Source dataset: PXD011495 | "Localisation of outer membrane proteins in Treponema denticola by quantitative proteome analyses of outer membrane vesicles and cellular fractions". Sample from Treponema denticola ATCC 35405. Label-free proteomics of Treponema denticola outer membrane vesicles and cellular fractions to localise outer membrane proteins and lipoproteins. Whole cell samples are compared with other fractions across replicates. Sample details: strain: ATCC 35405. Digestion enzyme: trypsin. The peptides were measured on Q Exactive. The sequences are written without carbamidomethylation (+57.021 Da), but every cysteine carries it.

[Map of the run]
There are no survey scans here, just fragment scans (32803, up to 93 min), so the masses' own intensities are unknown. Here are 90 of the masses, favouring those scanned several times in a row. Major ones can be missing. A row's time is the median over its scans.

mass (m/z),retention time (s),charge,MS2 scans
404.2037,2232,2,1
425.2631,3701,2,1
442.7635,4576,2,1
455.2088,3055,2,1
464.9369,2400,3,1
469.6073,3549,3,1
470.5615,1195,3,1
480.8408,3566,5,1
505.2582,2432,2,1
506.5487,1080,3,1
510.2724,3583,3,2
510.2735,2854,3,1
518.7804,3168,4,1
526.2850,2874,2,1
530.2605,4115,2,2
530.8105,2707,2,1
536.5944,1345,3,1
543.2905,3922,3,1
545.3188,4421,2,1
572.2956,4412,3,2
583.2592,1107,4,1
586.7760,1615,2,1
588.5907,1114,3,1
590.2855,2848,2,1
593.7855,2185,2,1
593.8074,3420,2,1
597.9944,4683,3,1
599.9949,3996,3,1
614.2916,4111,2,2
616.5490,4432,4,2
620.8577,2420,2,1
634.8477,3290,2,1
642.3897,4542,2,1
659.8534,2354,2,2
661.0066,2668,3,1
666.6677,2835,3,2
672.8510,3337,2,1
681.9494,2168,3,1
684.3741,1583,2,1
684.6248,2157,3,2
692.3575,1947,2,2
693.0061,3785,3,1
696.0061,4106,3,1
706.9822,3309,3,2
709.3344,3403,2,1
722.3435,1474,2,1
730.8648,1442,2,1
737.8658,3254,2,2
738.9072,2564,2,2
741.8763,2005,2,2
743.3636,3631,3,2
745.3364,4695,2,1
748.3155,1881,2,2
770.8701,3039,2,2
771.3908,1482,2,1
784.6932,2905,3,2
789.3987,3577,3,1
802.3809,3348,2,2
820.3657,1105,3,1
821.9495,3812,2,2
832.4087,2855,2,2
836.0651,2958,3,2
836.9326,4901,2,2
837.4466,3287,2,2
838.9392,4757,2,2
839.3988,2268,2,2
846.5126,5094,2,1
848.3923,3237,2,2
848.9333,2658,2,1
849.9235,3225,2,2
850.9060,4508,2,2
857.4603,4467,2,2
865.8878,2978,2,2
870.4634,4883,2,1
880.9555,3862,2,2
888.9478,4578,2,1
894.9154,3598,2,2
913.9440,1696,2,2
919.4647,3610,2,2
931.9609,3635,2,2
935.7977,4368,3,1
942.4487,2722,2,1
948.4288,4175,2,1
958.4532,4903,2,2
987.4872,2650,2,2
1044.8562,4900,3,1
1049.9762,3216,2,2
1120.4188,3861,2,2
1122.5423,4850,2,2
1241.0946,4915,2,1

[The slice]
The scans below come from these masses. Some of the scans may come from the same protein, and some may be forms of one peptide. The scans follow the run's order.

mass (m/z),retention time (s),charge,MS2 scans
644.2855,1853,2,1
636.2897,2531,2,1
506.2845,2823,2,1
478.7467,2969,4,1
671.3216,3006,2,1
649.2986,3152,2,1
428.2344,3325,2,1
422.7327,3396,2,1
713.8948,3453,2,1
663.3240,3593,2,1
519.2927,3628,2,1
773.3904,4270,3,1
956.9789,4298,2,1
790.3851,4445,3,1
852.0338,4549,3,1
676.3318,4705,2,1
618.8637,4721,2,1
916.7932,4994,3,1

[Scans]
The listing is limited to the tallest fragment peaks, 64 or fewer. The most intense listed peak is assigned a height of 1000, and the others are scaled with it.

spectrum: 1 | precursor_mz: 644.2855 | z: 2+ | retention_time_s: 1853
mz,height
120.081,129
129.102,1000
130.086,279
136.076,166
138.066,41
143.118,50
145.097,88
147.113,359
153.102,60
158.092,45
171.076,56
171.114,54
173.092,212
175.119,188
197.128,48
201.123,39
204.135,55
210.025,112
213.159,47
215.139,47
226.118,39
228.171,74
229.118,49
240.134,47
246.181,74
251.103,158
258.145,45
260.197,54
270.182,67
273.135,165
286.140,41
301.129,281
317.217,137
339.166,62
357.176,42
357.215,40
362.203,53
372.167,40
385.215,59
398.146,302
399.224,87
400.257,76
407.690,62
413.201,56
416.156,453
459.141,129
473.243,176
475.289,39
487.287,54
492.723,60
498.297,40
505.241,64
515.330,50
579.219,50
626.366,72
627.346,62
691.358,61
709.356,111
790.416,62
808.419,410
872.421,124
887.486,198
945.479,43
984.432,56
First choice: DYHYGTSM(ox)GLK (prob. 99%)
From: Flagellar filament outer layer protein FlaA, putative (TDE_1409, Q73MU8)
Annotated peaks: y1 = 147.113, y2 = 260.197, y3 = 317.217, y7 = 709.356, y8 = 872.421, y9++ = 505.241, b3 = 416.156, b4 = 579.219, y1-H2O = 129.102, y1-NH3 = 130.086, y4-CH4SO = 400.257, y5-CH4SO = 487.287, y8-CH4SO = 808.419, y9-CH4SO = 945.479, y9-CH4SO++ = 473.243, b3-H2O = 398.146, a2 = 251.103, imm(Y) = 136.076

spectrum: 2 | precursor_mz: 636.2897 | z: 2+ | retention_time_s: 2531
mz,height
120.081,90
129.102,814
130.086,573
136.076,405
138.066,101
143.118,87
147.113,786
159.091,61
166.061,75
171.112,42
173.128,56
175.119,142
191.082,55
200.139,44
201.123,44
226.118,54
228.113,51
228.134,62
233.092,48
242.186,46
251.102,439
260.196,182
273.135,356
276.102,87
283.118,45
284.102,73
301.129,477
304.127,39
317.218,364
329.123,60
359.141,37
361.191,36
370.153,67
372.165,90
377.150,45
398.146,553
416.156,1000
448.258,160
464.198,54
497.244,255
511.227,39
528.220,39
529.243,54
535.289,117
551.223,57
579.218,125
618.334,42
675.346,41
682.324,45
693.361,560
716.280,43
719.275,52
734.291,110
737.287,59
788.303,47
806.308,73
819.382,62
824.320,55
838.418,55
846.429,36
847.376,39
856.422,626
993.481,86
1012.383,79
Compared with scan 1, the neutral mass is about 15.99 Da lighter. Recurring here: that scan's b3, b4, y1, y2 and y3. Shifted by that mass, divided by the ion's charge: scan 1's y7 to 693.361, y8 to 856.422, y9++ to 497.244.
First choice: DYHYGTSMGLK (prob. 99%)
From: Flagellar filament outer layer protein FlaA, putative (TDE_1409, Q73MU8)
Annotated peaks: y1 = 147.113, y2 = 260.196, y3 = 317.218, y4 = 448.258, y5 = 535.289, y7 = 693.361, y8 = 856.422, y9 = 993.481, y9++ = 497.244, b3 = 416.156, b4 = 579.218, b6 = 737.287, b7 = 824.320, b9 = 1012.383, y1-H2O = 129.102, y1-NH3 = 130.086, y2-H2O = 242.186, y7-H2O = 675.346, y8-H2O = 838.418, b3-H2O = 398.146, b6-H2O = 719.275, b7-H2O = 806.308, a2 = 251.102, a4 = 551.223, int GL-CO = 143.118, int GL = 171.112, int YH-CO = 273.135, int SMG = 276.102, int YH = 301.129, int GTSM = 377.150, imm(Y) = 136.076

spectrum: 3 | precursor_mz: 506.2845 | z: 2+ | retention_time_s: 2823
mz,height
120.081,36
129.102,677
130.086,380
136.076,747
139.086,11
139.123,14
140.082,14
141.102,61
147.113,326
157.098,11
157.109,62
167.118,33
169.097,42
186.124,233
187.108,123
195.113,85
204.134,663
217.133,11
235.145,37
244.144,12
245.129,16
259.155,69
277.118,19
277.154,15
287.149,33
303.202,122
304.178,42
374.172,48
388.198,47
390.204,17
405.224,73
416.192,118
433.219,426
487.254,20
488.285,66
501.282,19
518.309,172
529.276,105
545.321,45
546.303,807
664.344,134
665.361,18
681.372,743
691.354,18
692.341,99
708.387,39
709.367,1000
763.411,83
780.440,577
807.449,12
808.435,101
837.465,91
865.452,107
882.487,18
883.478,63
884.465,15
First choice: RFELYVGK (prob. 99%)
From: Flagellar filament outer layer protein FlaA, putative (TDE_1409, Q73MU8)
Annotated peaks: y1 = 147.113, y2 = 204.134, y3 = 303.202, y6 = 708.387, b2 = 304.178, b3 = 433.219, b4 = 546.303, b5 = 709.367, b6 = 808.435, b7 = 865.452, y1-H2O = 129.102, y1-NH3 = 130.086, y2-H2O = 186.124, y2-NH3 = 187.108, b2-NH3 = 287.149, b3-NH3 = 416.192, b4-NH3 = 529.276, b5-H2O = 691.354, b5-NH3 = 692.341, a3 = 405.224, a4 = 518.309, a5 = 681.372, a6 = 780.440, a7 = 837.465, int VG = 157.098, int FE = 277.118, int LY = 277.154, int FEL = 390.204, imm(F) = 120.081, imm(Y) = 136.076

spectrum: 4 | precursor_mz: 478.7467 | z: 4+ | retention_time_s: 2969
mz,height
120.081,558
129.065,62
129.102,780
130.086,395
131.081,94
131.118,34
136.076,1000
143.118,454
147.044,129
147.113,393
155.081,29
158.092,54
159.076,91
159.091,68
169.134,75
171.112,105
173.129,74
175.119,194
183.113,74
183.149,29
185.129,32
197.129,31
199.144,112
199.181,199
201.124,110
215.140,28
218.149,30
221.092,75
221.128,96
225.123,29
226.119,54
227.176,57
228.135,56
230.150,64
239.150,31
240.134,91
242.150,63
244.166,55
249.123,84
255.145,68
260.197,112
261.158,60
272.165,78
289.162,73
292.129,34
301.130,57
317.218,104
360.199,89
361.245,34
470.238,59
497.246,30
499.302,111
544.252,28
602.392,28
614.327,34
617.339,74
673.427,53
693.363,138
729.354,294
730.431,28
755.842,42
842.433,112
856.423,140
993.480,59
Compared with scan 2, this peptide measures about 640.39 Da heavier. The peaks in common include scan 2's y1, y2, y3, y7, y8, y9 and y9++.
First choice: TGIIQKDYHYGTSMGLK (prob. 99%)
From: Flagellar filament outer layer protein FlaA, putative (TDE_1409, Q73MU8)
Annotated peaks: y1 = 147.113, y2 = 260.197, y3 = 317.218, y7 = 693.363, y8 = 856.423, y9 = 993.480, y9++ = 497.246, b2 = 159.076, y1-H2O = 129.102, y1-NH3 = 130.086, a2 = 131.081, a3 = 244.166, int KDYH = 544.252, imm(Y) = 136.076

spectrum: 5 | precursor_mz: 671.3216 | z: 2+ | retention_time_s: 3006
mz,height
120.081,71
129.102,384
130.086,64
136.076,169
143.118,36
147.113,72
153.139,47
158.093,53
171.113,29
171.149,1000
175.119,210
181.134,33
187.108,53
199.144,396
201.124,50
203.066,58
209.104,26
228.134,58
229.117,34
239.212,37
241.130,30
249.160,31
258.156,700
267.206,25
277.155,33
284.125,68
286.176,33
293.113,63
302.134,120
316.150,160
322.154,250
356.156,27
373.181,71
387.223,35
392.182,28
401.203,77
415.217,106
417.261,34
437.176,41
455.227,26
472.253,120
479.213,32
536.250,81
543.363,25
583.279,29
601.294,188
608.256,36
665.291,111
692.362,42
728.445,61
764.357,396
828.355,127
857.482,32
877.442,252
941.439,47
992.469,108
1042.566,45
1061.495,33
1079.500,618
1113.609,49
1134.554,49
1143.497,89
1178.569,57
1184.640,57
First choice: VVSDLYEVDM(ox)R (prob. 99%)
From: Flagellar filament outer layer protein FlaA, putative (TDE_1409, Q73MU8)
Annotated peaks: y1 = 175.119, y2 = 322.154, y3 = 437.176, y4 = 536.250, y5 = 665.291, y6 = 828.355, y7 = 941.439, y9 = 1143.497, b2 = 199.144, b3 = 286.176, b4 = 401.203, y1-NH3 = 158.093, y2-CH4SO = 258.156, y3-CH4SO = 373.181, y4-CH4SO = 472.253, y5-CH4SO = 601.294, y6-CH4SO = 764.357, y7-CH4SO = 877.442, y8-CH4SO = 992.469, y9-CH4SO = 1079.500, y10-CH4SO = 1178.569, b2-H2O = 181.134, a2 = 171.149, int VSD-H2O = 284.125, int VSD = 302.134, int SDL = 316.150, int DLY = 392.182, int VSDL = 415.217, int SDLY = 479.213, imm(Y) = 136.076
Likely also present: KYTEAVHAANAENAAALLR, charge 3, m/z 671.69; its peaks: y5 = 543.363, b6 = 692.362, y7 = 728.445, y8 = 857.482, y10 = 1042.566, y12 = 1184.640

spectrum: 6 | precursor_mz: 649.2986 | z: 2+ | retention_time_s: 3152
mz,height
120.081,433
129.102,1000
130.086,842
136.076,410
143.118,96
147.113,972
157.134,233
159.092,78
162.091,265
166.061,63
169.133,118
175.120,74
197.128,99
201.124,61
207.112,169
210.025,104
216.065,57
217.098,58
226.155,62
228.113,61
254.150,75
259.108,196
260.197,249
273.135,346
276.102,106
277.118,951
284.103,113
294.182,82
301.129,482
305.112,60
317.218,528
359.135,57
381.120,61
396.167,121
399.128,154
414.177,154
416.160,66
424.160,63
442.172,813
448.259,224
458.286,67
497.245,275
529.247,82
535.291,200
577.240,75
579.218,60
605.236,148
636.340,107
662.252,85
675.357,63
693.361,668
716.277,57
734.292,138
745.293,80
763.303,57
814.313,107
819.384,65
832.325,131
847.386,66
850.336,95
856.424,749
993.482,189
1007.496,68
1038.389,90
Compared with scan 2, this peptide measures about 26.02 Da heavier. The peaks in common include scan 2's y2, y3, y4, y5, y7, y8, y9 and y9++. Moved by the same mass: scan 2's b3 to 442.172, b4 to 605.236, b6 to 763.303, b7 to 850.336, b9 to 1038.389.
First choice: (+26)-DYHYGTSMGLK (prob. 85%)
From: Flagellar filament outer layer protein FlaA, putative (TDE_1409, Q73MU8)
Annotated peaks: y1 = 147.113, y2 = 260.197, y3 = 317.218, y4 = 448.259, y5 = 535.291, y6 = 636.340, y7 = 693.361, y8 = 856.424, y9 = 993.482, y9++ = 497.245, b2 = 305.112, b3 = 442.172, b4 = 605.236, b5 = 662.252, b6 = 763.303, b7 = 850.336, b9 = 1038.389, y1-H2O = 129.102, y1-NH3 = 130.086, b3-H2O = 424.160, b6-H2O = 745.293, b7-H2O = 832.325, a2 = 277.118, a3 = 414.177, a4 = 577.240, int YH-CO = 273.135, int SMG = 276.102, int YH = 301.129, imm(Y) = 136.076

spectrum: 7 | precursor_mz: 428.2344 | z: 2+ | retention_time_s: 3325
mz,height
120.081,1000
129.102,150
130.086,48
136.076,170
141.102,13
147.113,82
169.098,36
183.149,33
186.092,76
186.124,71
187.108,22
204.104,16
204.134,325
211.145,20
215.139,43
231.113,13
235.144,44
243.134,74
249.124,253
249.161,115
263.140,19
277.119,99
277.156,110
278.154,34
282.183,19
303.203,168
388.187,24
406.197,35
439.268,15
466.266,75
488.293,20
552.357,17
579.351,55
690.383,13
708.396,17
Compared with scan 3, this peptide measures about 156.10 Da lighter. Shared peaks include scan 3's y1, y2, y3 and y6. Moved by the same mass: that scan's b3 to 277.119 (b2 here).
First choice: FELYVGK (prob. 99%)
From: Flagellar filament outer layer protein FlaA, putative (TDE_1409, Q73MU8)
Annotated peaks: y1 = 147.113, y2 = 204.134, y3 = 303.203, y4 = 466.266, y5 = 579.351, y6 = 708.396, b2 = 277.119, y1-H2O = 129.102, y1-NH3 = 130.086, y2-H2O = 186.124, y2-NH3 = 187.108, y6-H2O = 690.383, a2 = 249.124, int EL-CO = 215.139, int YV-CO = 235.144, int EL = 243.134, int LY-CO = 249.161, int YV = 263.140, int LY = 277.156, int ELY-H2O = 388.187, int ELY = 406.197, imm(F) = 120.081, imm(Y) = 136.076

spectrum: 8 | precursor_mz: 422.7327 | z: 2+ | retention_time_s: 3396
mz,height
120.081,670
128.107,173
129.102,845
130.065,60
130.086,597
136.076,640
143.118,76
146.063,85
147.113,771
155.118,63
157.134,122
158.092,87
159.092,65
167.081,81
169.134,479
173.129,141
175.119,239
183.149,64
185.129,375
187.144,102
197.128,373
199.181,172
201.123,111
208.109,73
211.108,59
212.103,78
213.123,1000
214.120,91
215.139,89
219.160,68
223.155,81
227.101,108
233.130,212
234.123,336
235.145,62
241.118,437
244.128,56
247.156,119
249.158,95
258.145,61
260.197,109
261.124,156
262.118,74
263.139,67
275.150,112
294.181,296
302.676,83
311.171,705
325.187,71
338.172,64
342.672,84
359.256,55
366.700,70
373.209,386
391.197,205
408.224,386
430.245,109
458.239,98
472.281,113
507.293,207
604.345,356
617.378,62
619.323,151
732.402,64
First choice: none found

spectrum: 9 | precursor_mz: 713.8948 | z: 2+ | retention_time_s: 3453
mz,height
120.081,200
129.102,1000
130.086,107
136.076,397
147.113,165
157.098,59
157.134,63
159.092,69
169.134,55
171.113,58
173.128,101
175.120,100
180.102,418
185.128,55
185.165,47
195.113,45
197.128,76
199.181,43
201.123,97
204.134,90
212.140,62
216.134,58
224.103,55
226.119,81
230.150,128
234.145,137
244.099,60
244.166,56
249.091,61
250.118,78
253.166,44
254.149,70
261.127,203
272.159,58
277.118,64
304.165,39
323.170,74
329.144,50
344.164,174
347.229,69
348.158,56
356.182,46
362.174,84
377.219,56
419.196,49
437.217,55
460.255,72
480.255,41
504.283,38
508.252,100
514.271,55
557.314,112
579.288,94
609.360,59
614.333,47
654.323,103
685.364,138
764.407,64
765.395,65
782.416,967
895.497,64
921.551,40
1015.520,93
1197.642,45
First choice: LM(ox)TVAIPPQNAAGK (prob. 90%)
From: Flagellar filament outer layer protein FlaA, putative (TDE_1409, Q73MU8)
Annotated peaks: y1 = 147.113, y2 = 204.134, y5 = 460.255, y7 = 685.364, y8 = 782.416, y9 = 895.497, b2 = 261.127, b3 = 362.174, y1-H2O = 129.102, y1-NH3 = 130.086, y8-NH3 = 765.395, b2-CH4SO = 197.128, b3-H2O = 344.164, b5-H2O = 514.271, int TVA-H2O = 254.149, int TVA = 272.159, int PPQ = 323.170, int M(ox)TV = 348.158, int M(ox)TVA = 419.196, int PPQN = 437.217, int PPQNA = 508.252, int PPQNAA = 579.288

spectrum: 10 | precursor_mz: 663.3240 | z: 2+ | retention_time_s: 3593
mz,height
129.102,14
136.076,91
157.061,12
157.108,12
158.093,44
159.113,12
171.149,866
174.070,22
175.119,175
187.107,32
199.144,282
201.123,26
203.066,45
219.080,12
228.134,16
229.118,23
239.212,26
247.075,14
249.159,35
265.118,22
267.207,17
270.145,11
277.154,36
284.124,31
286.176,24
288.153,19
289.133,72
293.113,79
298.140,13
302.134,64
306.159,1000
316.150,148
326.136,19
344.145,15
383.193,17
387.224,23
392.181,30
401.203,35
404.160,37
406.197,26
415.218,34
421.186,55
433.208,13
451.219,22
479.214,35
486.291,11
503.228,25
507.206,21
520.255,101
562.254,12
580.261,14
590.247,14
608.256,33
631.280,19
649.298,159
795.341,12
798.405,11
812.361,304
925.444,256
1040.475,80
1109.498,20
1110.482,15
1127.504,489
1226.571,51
Compared with scan 5, this peptide measures about 16.00 Da lighter. The peaks in common include scan 5's b2, b3, b4 and y1. Shifted by that mass: that scan's y2 to 306.159, y3 to 421.186, y4 to 520.255, y5 to 649.298, y6 to 812.361.
First choice: VVSDLYEVDMR (prob. 99%)
From: Flagellar filament outer layer protein FlaA, putative (TDE_1409, Q73MU8)
Annotated peaks: y1 = 175.119, y2 = 306.159, y3 = 421.186, y4 = 520.255, y5 = 649.298, y6 = 812.361, y7 = 925.444, y8 = 1040.475, y9 = 1127.504, y10 = 1226.571, b2 = 199.144, b3 = 286.176, b4 = 401.203, y1-H2O = 157.108, y1-NH3 = 158.093, y2-NH3 = 289.133, y3-NH3 = 404.160, y4-NH3 = 503.228, y5-H2O++ = 316.150, y6-NH3 = 795.341, y9-H2O = 1109.498, y9-NH3 = 1110.482, b4-H2O = 383.193, a2 = 171.149, int VS-CO = 159.113, int VS = 187.107, int DL-CO = 201.123, int SD = 203.066, int DM-CO = 219.080, int DL = 229.118, int DM = 247.075, int LY-CO = 249.159, int YE-CO = 265.118, int LY = 277.154, int VSD-H2O = 284.124, int YE = 293.113, int VSD = 302.134, int EVD-H2O = 326.136, int EVD = 344.145, int DLY = 392.181, int LYE = 406.197, int VSDL = 415.218, int SDLY = 479.214, int YEVD = 507.206, imm(Y) = 136.076

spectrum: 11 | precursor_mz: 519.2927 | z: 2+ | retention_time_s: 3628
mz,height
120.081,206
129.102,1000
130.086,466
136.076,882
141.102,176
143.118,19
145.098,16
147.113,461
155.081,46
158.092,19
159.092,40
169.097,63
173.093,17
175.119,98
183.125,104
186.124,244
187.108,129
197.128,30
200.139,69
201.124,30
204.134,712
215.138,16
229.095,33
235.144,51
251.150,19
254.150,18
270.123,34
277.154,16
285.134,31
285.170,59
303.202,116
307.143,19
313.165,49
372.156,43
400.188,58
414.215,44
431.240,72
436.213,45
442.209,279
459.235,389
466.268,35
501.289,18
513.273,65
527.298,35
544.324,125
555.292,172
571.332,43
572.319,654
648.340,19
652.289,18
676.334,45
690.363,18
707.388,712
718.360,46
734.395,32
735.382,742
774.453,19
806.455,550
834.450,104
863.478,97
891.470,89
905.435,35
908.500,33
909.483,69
Relative to scan 3, the neutral mass is about 26.02 Da heavier. Recurring here: that scan's y1, y2 and y3. Shifted by that mass: that scan's b3 to 459.235, b4 to 572.319, b5 to 735.382, b6 to 834.450, b7 to 891.470.
First choice: (+26)-RFELYVGK (prob. 90%)
From: Flagellar filament outer layer protein FlaA, putative (TDE_1409, Q73MU8)
Annotated peaks: y1 = 147.113, y2 = 204.134, y3 = 303.202, y4 = 466.268, b1 = 183.125, b3 = 459.235, b4 = 572.319, b5 = 735.382, b6 = 834.450, b7 = 891.470, y1-H2O = 129.102, y1-NH3 = 130.086, y2-H2O = 186.124, y2-NH3 = 187.108, b2-NH3 = 313.165, b3-NH3 = 442.209, b4-NH3 = 555.292, b5-NH3 = 718.360, a3 = 431.240, a4 = 544.324, a5 = 707.388, a6 = 806.455, a7 = 863.478, int LY = 277.154, imm(F) = 120.081, imm(Y) = 136.076

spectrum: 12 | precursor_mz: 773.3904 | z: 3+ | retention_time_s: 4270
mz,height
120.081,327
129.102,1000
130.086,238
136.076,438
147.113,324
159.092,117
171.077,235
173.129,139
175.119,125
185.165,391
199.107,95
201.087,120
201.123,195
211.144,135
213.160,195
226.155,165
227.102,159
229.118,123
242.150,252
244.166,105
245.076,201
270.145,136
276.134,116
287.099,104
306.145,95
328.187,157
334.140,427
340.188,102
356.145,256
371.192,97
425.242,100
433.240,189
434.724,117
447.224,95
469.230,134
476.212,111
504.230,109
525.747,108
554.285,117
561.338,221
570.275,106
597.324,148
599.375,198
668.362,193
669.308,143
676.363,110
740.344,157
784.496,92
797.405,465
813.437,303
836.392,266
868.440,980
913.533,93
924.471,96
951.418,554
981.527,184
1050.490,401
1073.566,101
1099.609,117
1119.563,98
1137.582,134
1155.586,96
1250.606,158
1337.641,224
First choice: KPEEIAEAISSLVDCDKNTAK (prob. 99%)
From: Mannosyltransferase, putative (TDE_1544, Q73MG4)
Annotated peaks: y1 = 147.113, y4 = 433.240, y5 = 561.338, y6 = 676.363, y7 = 836.392, y8 = 951.418, y8++ = 476.212, y9 = 1050.490, y9++ = 525.747, y11 = 1250.606, y12 = 1337.641, b2 = 226.155, b5 = 597.324, b6 = 668.362, b7 = 797.405, b8 = 868.440, b8++ = 434.724, b9 = 981.527, b11 = 1155.586, y1-H2O = 129.102, y1-NH3 = 130.086, y2-NH3 = 201.123, b11-H2O = 1137.582, int LV-CO = 185.165, int PE-CO = 199.107, int AE = 201.087, int LV = 213.160, int PE = 227.102, int LVD = 328.187, int PEE = 356.145, int PEEI = 469.230, int PEEIAE = 669.308

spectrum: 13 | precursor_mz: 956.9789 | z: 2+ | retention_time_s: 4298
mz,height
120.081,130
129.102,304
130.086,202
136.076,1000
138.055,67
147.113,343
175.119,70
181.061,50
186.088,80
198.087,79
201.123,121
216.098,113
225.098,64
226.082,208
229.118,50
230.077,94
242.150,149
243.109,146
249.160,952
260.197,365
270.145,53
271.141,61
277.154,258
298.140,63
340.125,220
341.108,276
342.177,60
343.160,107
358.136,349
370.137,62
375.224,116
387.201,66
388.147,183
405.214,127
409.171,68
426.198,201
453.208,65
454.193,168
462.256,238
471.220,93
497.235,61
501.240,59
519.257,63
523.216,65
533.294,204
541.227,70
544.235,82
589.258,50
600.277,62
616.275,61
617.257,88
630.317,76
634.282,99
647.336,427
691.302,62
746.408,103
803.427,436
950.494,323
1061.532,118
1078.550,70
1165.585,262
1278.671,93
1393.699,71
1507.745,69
First choice: YIQNDLSQFGVNASDIK with an M+1 precursor (prob. 99%)
From: Mannosyltransferase, putative (TDE_1544, Q73MG4)
Annotated peaks: y1 = 147.113, y2 = 260.197, y3 = 375.224, y4 = 462.256, y5 = 533.294, y6 = 647.336, y7 = 746.408, y8 = 803.427, y9 = 950.494, y10 = 1078.550, y11 = 1165.585, y12 = 1278.671, y13 = 1393.699, y14 = 1507.745, b2 = 277.154, b3 = 405.214, b4 = 519.257, b5 = 634.282, y1-H2O = 129.102, y1-NH3 = 130.086, y10-NH3 = 1061.532, b3-H2O = 387.201, b5-H2O = 616.275, b5-NH3 = 617.257, a2 = 249.160, int NA = 186.088, int SQ-H2O = 198.087, int LS = 201.123, int SQ = 216.098, int DL = 229.118, int ND = 230.077, int IQ = 242.150, int QN = 243.109, int GVN = 271.141, int GVNA = 342.177, int NDL = 343.160, int QND = 358.136, int NASD = 388.147, int IQND = 471.220, imm(F) = 120.081, imm(Y) = 136.076

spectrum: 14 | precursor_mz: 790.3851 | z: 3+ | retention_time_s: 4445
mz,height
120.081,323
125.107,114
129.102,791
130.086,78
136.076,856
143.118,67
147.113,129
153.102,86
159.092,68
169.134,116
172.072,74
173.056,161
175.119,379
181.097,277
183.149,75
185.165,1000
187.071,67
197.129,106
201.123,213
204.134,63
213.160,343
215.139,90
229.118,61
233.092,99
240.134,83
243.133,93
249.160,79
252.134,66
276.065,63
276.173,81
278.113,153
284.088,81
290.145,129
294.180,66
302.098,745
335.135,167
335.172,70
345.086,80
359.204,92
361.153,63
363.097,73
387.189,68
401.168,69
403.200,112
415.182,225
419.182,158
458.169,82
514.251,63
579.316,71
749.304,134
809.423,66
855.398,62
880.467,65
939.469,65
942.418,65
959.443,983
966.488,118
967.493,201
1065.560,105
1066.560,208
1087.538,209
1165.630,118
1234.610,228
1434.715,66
First choice: VIYNGIDCSLFKPITNDEDR (prob. 99%)
From: Mannosyltransferase, putative (TDE_1544, Q73MG4)
Annotated peaks: y1 = 175.119, y2 = 290.145, y3 = 419.182, y6 = 749.304, y8 = 959.443, y9 = 1087.538, y10 = 1234.610, y12 = 1434.715, y14++ = 855.398, b2 = 213.160, y8-NH3 = 942.418, a2 = 185.165, int NG = 172.072, int IT-H2O = 197.129, int SL = 201.123, int IT = 215.139, int ID = 229.118, int DC = 276.065, int YN = 278.113, int YNG = 335.135, int DCS-H2O = 345.086, int CSL = 361.153, int DCS = 363.097, imm(F) = 120.081, imm(Y) = 136.076

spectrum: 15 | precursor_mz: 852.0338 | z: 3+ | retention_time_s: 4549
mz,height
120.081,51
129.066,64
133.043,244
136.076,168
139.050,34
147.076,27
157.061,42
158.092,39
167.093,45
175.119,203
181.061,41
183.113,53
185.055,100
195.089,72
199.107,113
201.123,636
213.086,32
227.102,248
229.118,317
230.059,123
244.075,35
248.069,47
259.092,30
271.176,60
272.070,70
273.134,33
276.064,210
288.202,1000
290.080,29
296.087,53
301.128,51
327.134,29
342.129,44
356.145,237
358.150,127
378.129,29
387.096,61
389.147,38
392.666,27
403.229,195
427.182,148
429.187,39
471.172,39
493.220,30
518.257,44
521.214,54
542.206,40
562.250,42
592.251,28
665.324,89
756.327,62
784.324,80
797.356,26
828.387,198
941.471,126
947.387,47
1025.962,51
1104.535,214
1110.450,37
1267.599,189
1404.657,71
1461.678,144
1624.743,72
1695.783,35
First choice: VECDPEEAYGHYYIYFDDLR (prob. 99%)
From: Flagellar filament outer layer protein FlaA, putative (TDE_1409, Q73MU8)
Annotated peaks: y1 = 175.119, y2 = 288.202, y3 = 403.229, y4 = 518.257, y5 = 665.324, y6 = 828.387, y7 = 941.471, y8 = 1104.535, y9 = 1267.599, y10 = 1404.657, y11 = 1461.678, y12 = 1624.743, y13 = 1695.783, y16++ = 1025.962, b2 = 229.118, b3 = 389.147, y1-NH3 = 158.092, y2-NH3 = 271.176, a2 = 201.123, int GH-CO = 167.093, int GH = 195.089, int PE-CO = 199.107, int DP = 213.086, int PE = 227.102, int CD-CO = 248.069, int EE = 259.092, int EC-H2O = 272.070, int HY-CO = 273.134, int CD = 276.064, int EC = 290.080, int HY = 301.128, int YY = 327.134, int DPE = 342.129, int PEE = 356.145, int YGH = 358.150, int FDD = 378.129, int PEEA = 427.182, int AYGH = 429.187, int DPEE = 471.172, int YGHY = 521.214, imm(F) = 120.081, imm(C(cam)) = 133.043, imm(Y) = 136.076

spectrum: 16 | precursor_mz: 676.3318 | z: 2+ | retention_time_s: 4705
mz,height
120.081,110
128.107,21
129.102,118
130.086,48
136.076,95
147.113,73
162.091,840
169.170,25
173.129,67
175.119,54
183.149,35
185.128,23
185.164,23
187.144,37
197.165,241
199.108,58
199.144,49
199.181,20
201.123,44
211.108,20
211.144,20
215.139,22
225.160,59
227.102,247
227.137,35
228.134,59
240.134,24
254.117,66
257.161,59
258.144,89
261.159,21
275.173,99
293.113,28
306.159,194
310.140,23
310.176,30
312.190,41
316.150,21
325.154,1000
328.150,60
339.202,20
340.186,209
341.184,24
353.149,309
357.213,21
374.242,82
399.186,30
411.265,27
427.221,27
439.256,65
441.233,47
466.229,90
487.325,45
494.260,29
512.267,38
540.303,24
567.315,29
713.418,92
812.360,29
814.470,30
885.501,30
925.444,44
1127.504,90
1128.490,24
Against scan 10, this peptide measures about 26.02 Da heavier. Recurring here: scan 10's y1, y2, y6, y7 and y9. Shifted by that mass: that scan's b2 to 225.160, b3 to 312.190, b4 to 427.221.
First choice: (+26)-VVSDLYEVDMR (prob. 90%)
From: Flagellar filament outer layer protein FlaA, putative (TDE_1409, Q73MU8)
Annotated peaks: y1 = 175.119, y2 = 306.159, y5++ = 325.154, y6 = 812.360, y7 = 925.444, y9 = 1127.504, b2 = 225.160, b3 = 312.190, b4 = 427.221, b5 = 540.303, y5-H2O++ = 316.150, a2 = 197.165, imm(Y) = 136.076

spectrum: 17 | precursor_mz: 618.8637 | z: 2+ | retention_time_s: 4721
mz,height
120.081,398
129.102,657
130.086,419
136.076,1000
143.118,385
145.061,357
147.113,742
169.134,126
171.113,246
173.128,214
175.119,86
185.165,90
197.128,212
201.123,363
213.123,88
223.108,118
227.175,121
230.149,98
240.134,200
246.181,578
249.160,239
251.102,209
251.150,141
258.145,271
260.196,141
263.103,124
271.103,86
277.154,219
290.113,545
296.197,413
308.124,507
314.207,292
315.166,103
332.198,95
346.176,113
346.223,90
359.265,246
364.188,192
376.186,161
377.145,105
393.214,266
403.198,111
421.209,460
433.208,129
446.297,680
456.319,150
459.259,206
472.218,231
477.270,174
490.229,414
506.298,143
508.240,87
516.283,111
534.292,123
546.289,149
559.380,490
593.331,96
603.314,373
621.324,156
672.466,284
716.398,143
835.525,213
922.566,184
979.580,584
First choice: SGIGSYILSIVK (prob. 99%)
From: Mannosyltransferase, putative (TDE_1544, Q73MG4)
Annotated peaks: y1 = 147.113, y2 = 246.181, y3 = 359.265, y4 = 446.297, y5 = 559.380, y6 = 672.466, y7 = 835.525, y8 = 922.566, y9 = 979.580, b2 = 145.061, b3 = 258.145, b4 = 315.166, y1-H2O = 129.102, y1-NH3 = 130.086, b3-H2O = 240.134, a3 = 230.149, int GSY-H2O = 290.113, int ILS-H2O = 296.197, int GSY = 308.124, int ILS = 314.207, int SYI-H2O = 346.176, int SYI = 364.188, int IGSY = 421.209, int SYIL = 477.270, imm(Y) = 136.076

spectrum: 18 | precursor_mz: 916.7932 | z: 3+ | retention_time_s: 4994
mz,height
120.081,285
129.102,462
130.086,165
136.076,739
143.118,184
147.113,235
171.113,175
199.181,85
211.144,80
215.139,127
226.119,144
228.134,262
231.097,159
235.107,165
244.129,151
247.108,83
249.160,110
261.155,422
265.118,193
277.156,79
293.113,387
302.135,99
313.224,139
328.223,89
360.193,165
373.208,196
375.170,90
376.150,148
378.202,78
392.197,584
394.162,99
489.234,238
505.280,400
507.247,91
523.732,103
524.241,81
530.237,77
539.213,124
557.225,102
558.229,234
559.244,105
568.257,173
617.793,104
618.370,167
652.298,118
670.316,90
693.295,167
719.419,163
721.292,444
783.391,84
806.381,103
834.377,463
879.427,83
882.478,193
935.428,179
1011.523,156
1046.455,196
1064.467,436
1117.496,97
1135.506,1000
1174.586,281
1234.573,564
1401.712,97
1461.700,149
First choice: not identified

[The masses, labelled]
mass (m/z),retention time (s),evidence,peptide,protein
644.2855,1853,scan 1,DYHYGTSM(ox)GLK,"Flagellar filament outer layer protein FlaA, putative (Q73MU8)"
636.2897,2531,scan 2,DYHYGTSMGLK,"Flagellar filament outer layer protein FlaA, putative (Q73MU8)"
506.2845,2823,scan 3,RFELYVGK,"Flagellar filament outer layer protein FlaA, putative (Q73MU8)"
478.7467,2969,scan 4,TGIIQKDYHYGTSMGLK,"Flagellar filament outer layer protein FlaA, putative (Q73MU8)"
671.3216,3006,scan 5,VVSDLYEVDM(ox)R,"Flagellar filament outer layer protein FlaA, putative (Q73MU8)"
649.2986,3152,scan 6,(+26)-DYHYGTSMGLK,"Flagellar filament outer layer protein FlaA, putative (Q73MU8)"
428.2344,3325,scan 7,FELYVGK,"Flagellar filament outer layer protein FlaA, putative (Q73MU8)"
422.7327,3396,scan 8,unknown,-
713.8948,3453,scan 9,LM(ox)TVAIPPQNAAGK,"Flagellar filament outer layer protein FlaA, putative (Q73MU8)"
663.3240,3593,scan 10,VVSDLYEVDMR,"Flagellar filament outer layer protein FlaA, putative (Q73MU8)"
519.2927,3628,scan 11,(+26)-RFELYVGK,"Flagellar filament outer layer protein FlaA, putative (Q73MU8)"
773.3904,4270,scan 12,KPEEIAEAISSLVDCDKNTAK,"Mannosyltransferase, putative (Q73MG4)"
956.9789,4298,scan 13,YIQNDLSQFGVNASDIK with an M+1 precursor,"Mannosyltransferase, putative (Q73MG4)"
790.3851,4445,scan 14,VIYNGIDCSLFKPITNDEDR,"Mannosyltransferase, putative (Q73MG4)"
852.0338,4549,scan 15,VECDPEEAYGHYYIYFDDLR,"Flagellar filament outer layer protein FlaA, putative (Q73MU8)"
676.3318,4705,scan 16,(+26)-VVSDLYEVDMR,"Flagellar filament outer layer protein FlaA, putative (Q73MU8)"
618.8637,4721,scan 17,SGIGSYILSIVK,"Mannosyltransferase, putative (Q73MG4)"
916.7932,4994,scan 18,unknown,-

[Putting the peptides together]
- Scans 1, 2, 3, 4, 5, 6, 7, 9, 10, 11, 15 and 16: 7 peptides of Flagellar filament outer layer protein FlaA, putative (TDE_1409, Q73MU8). These scans cover residues 156-163, 171-201 and 207-237 of its 246 residues.
- Scans 12, 13, 14 and 17: 4 peptides of Mannosyltransferase, putative (TDE_1544, Q73MG4). These scans cover residues 15-26, 141-177 and 316-336 of its 370 residues.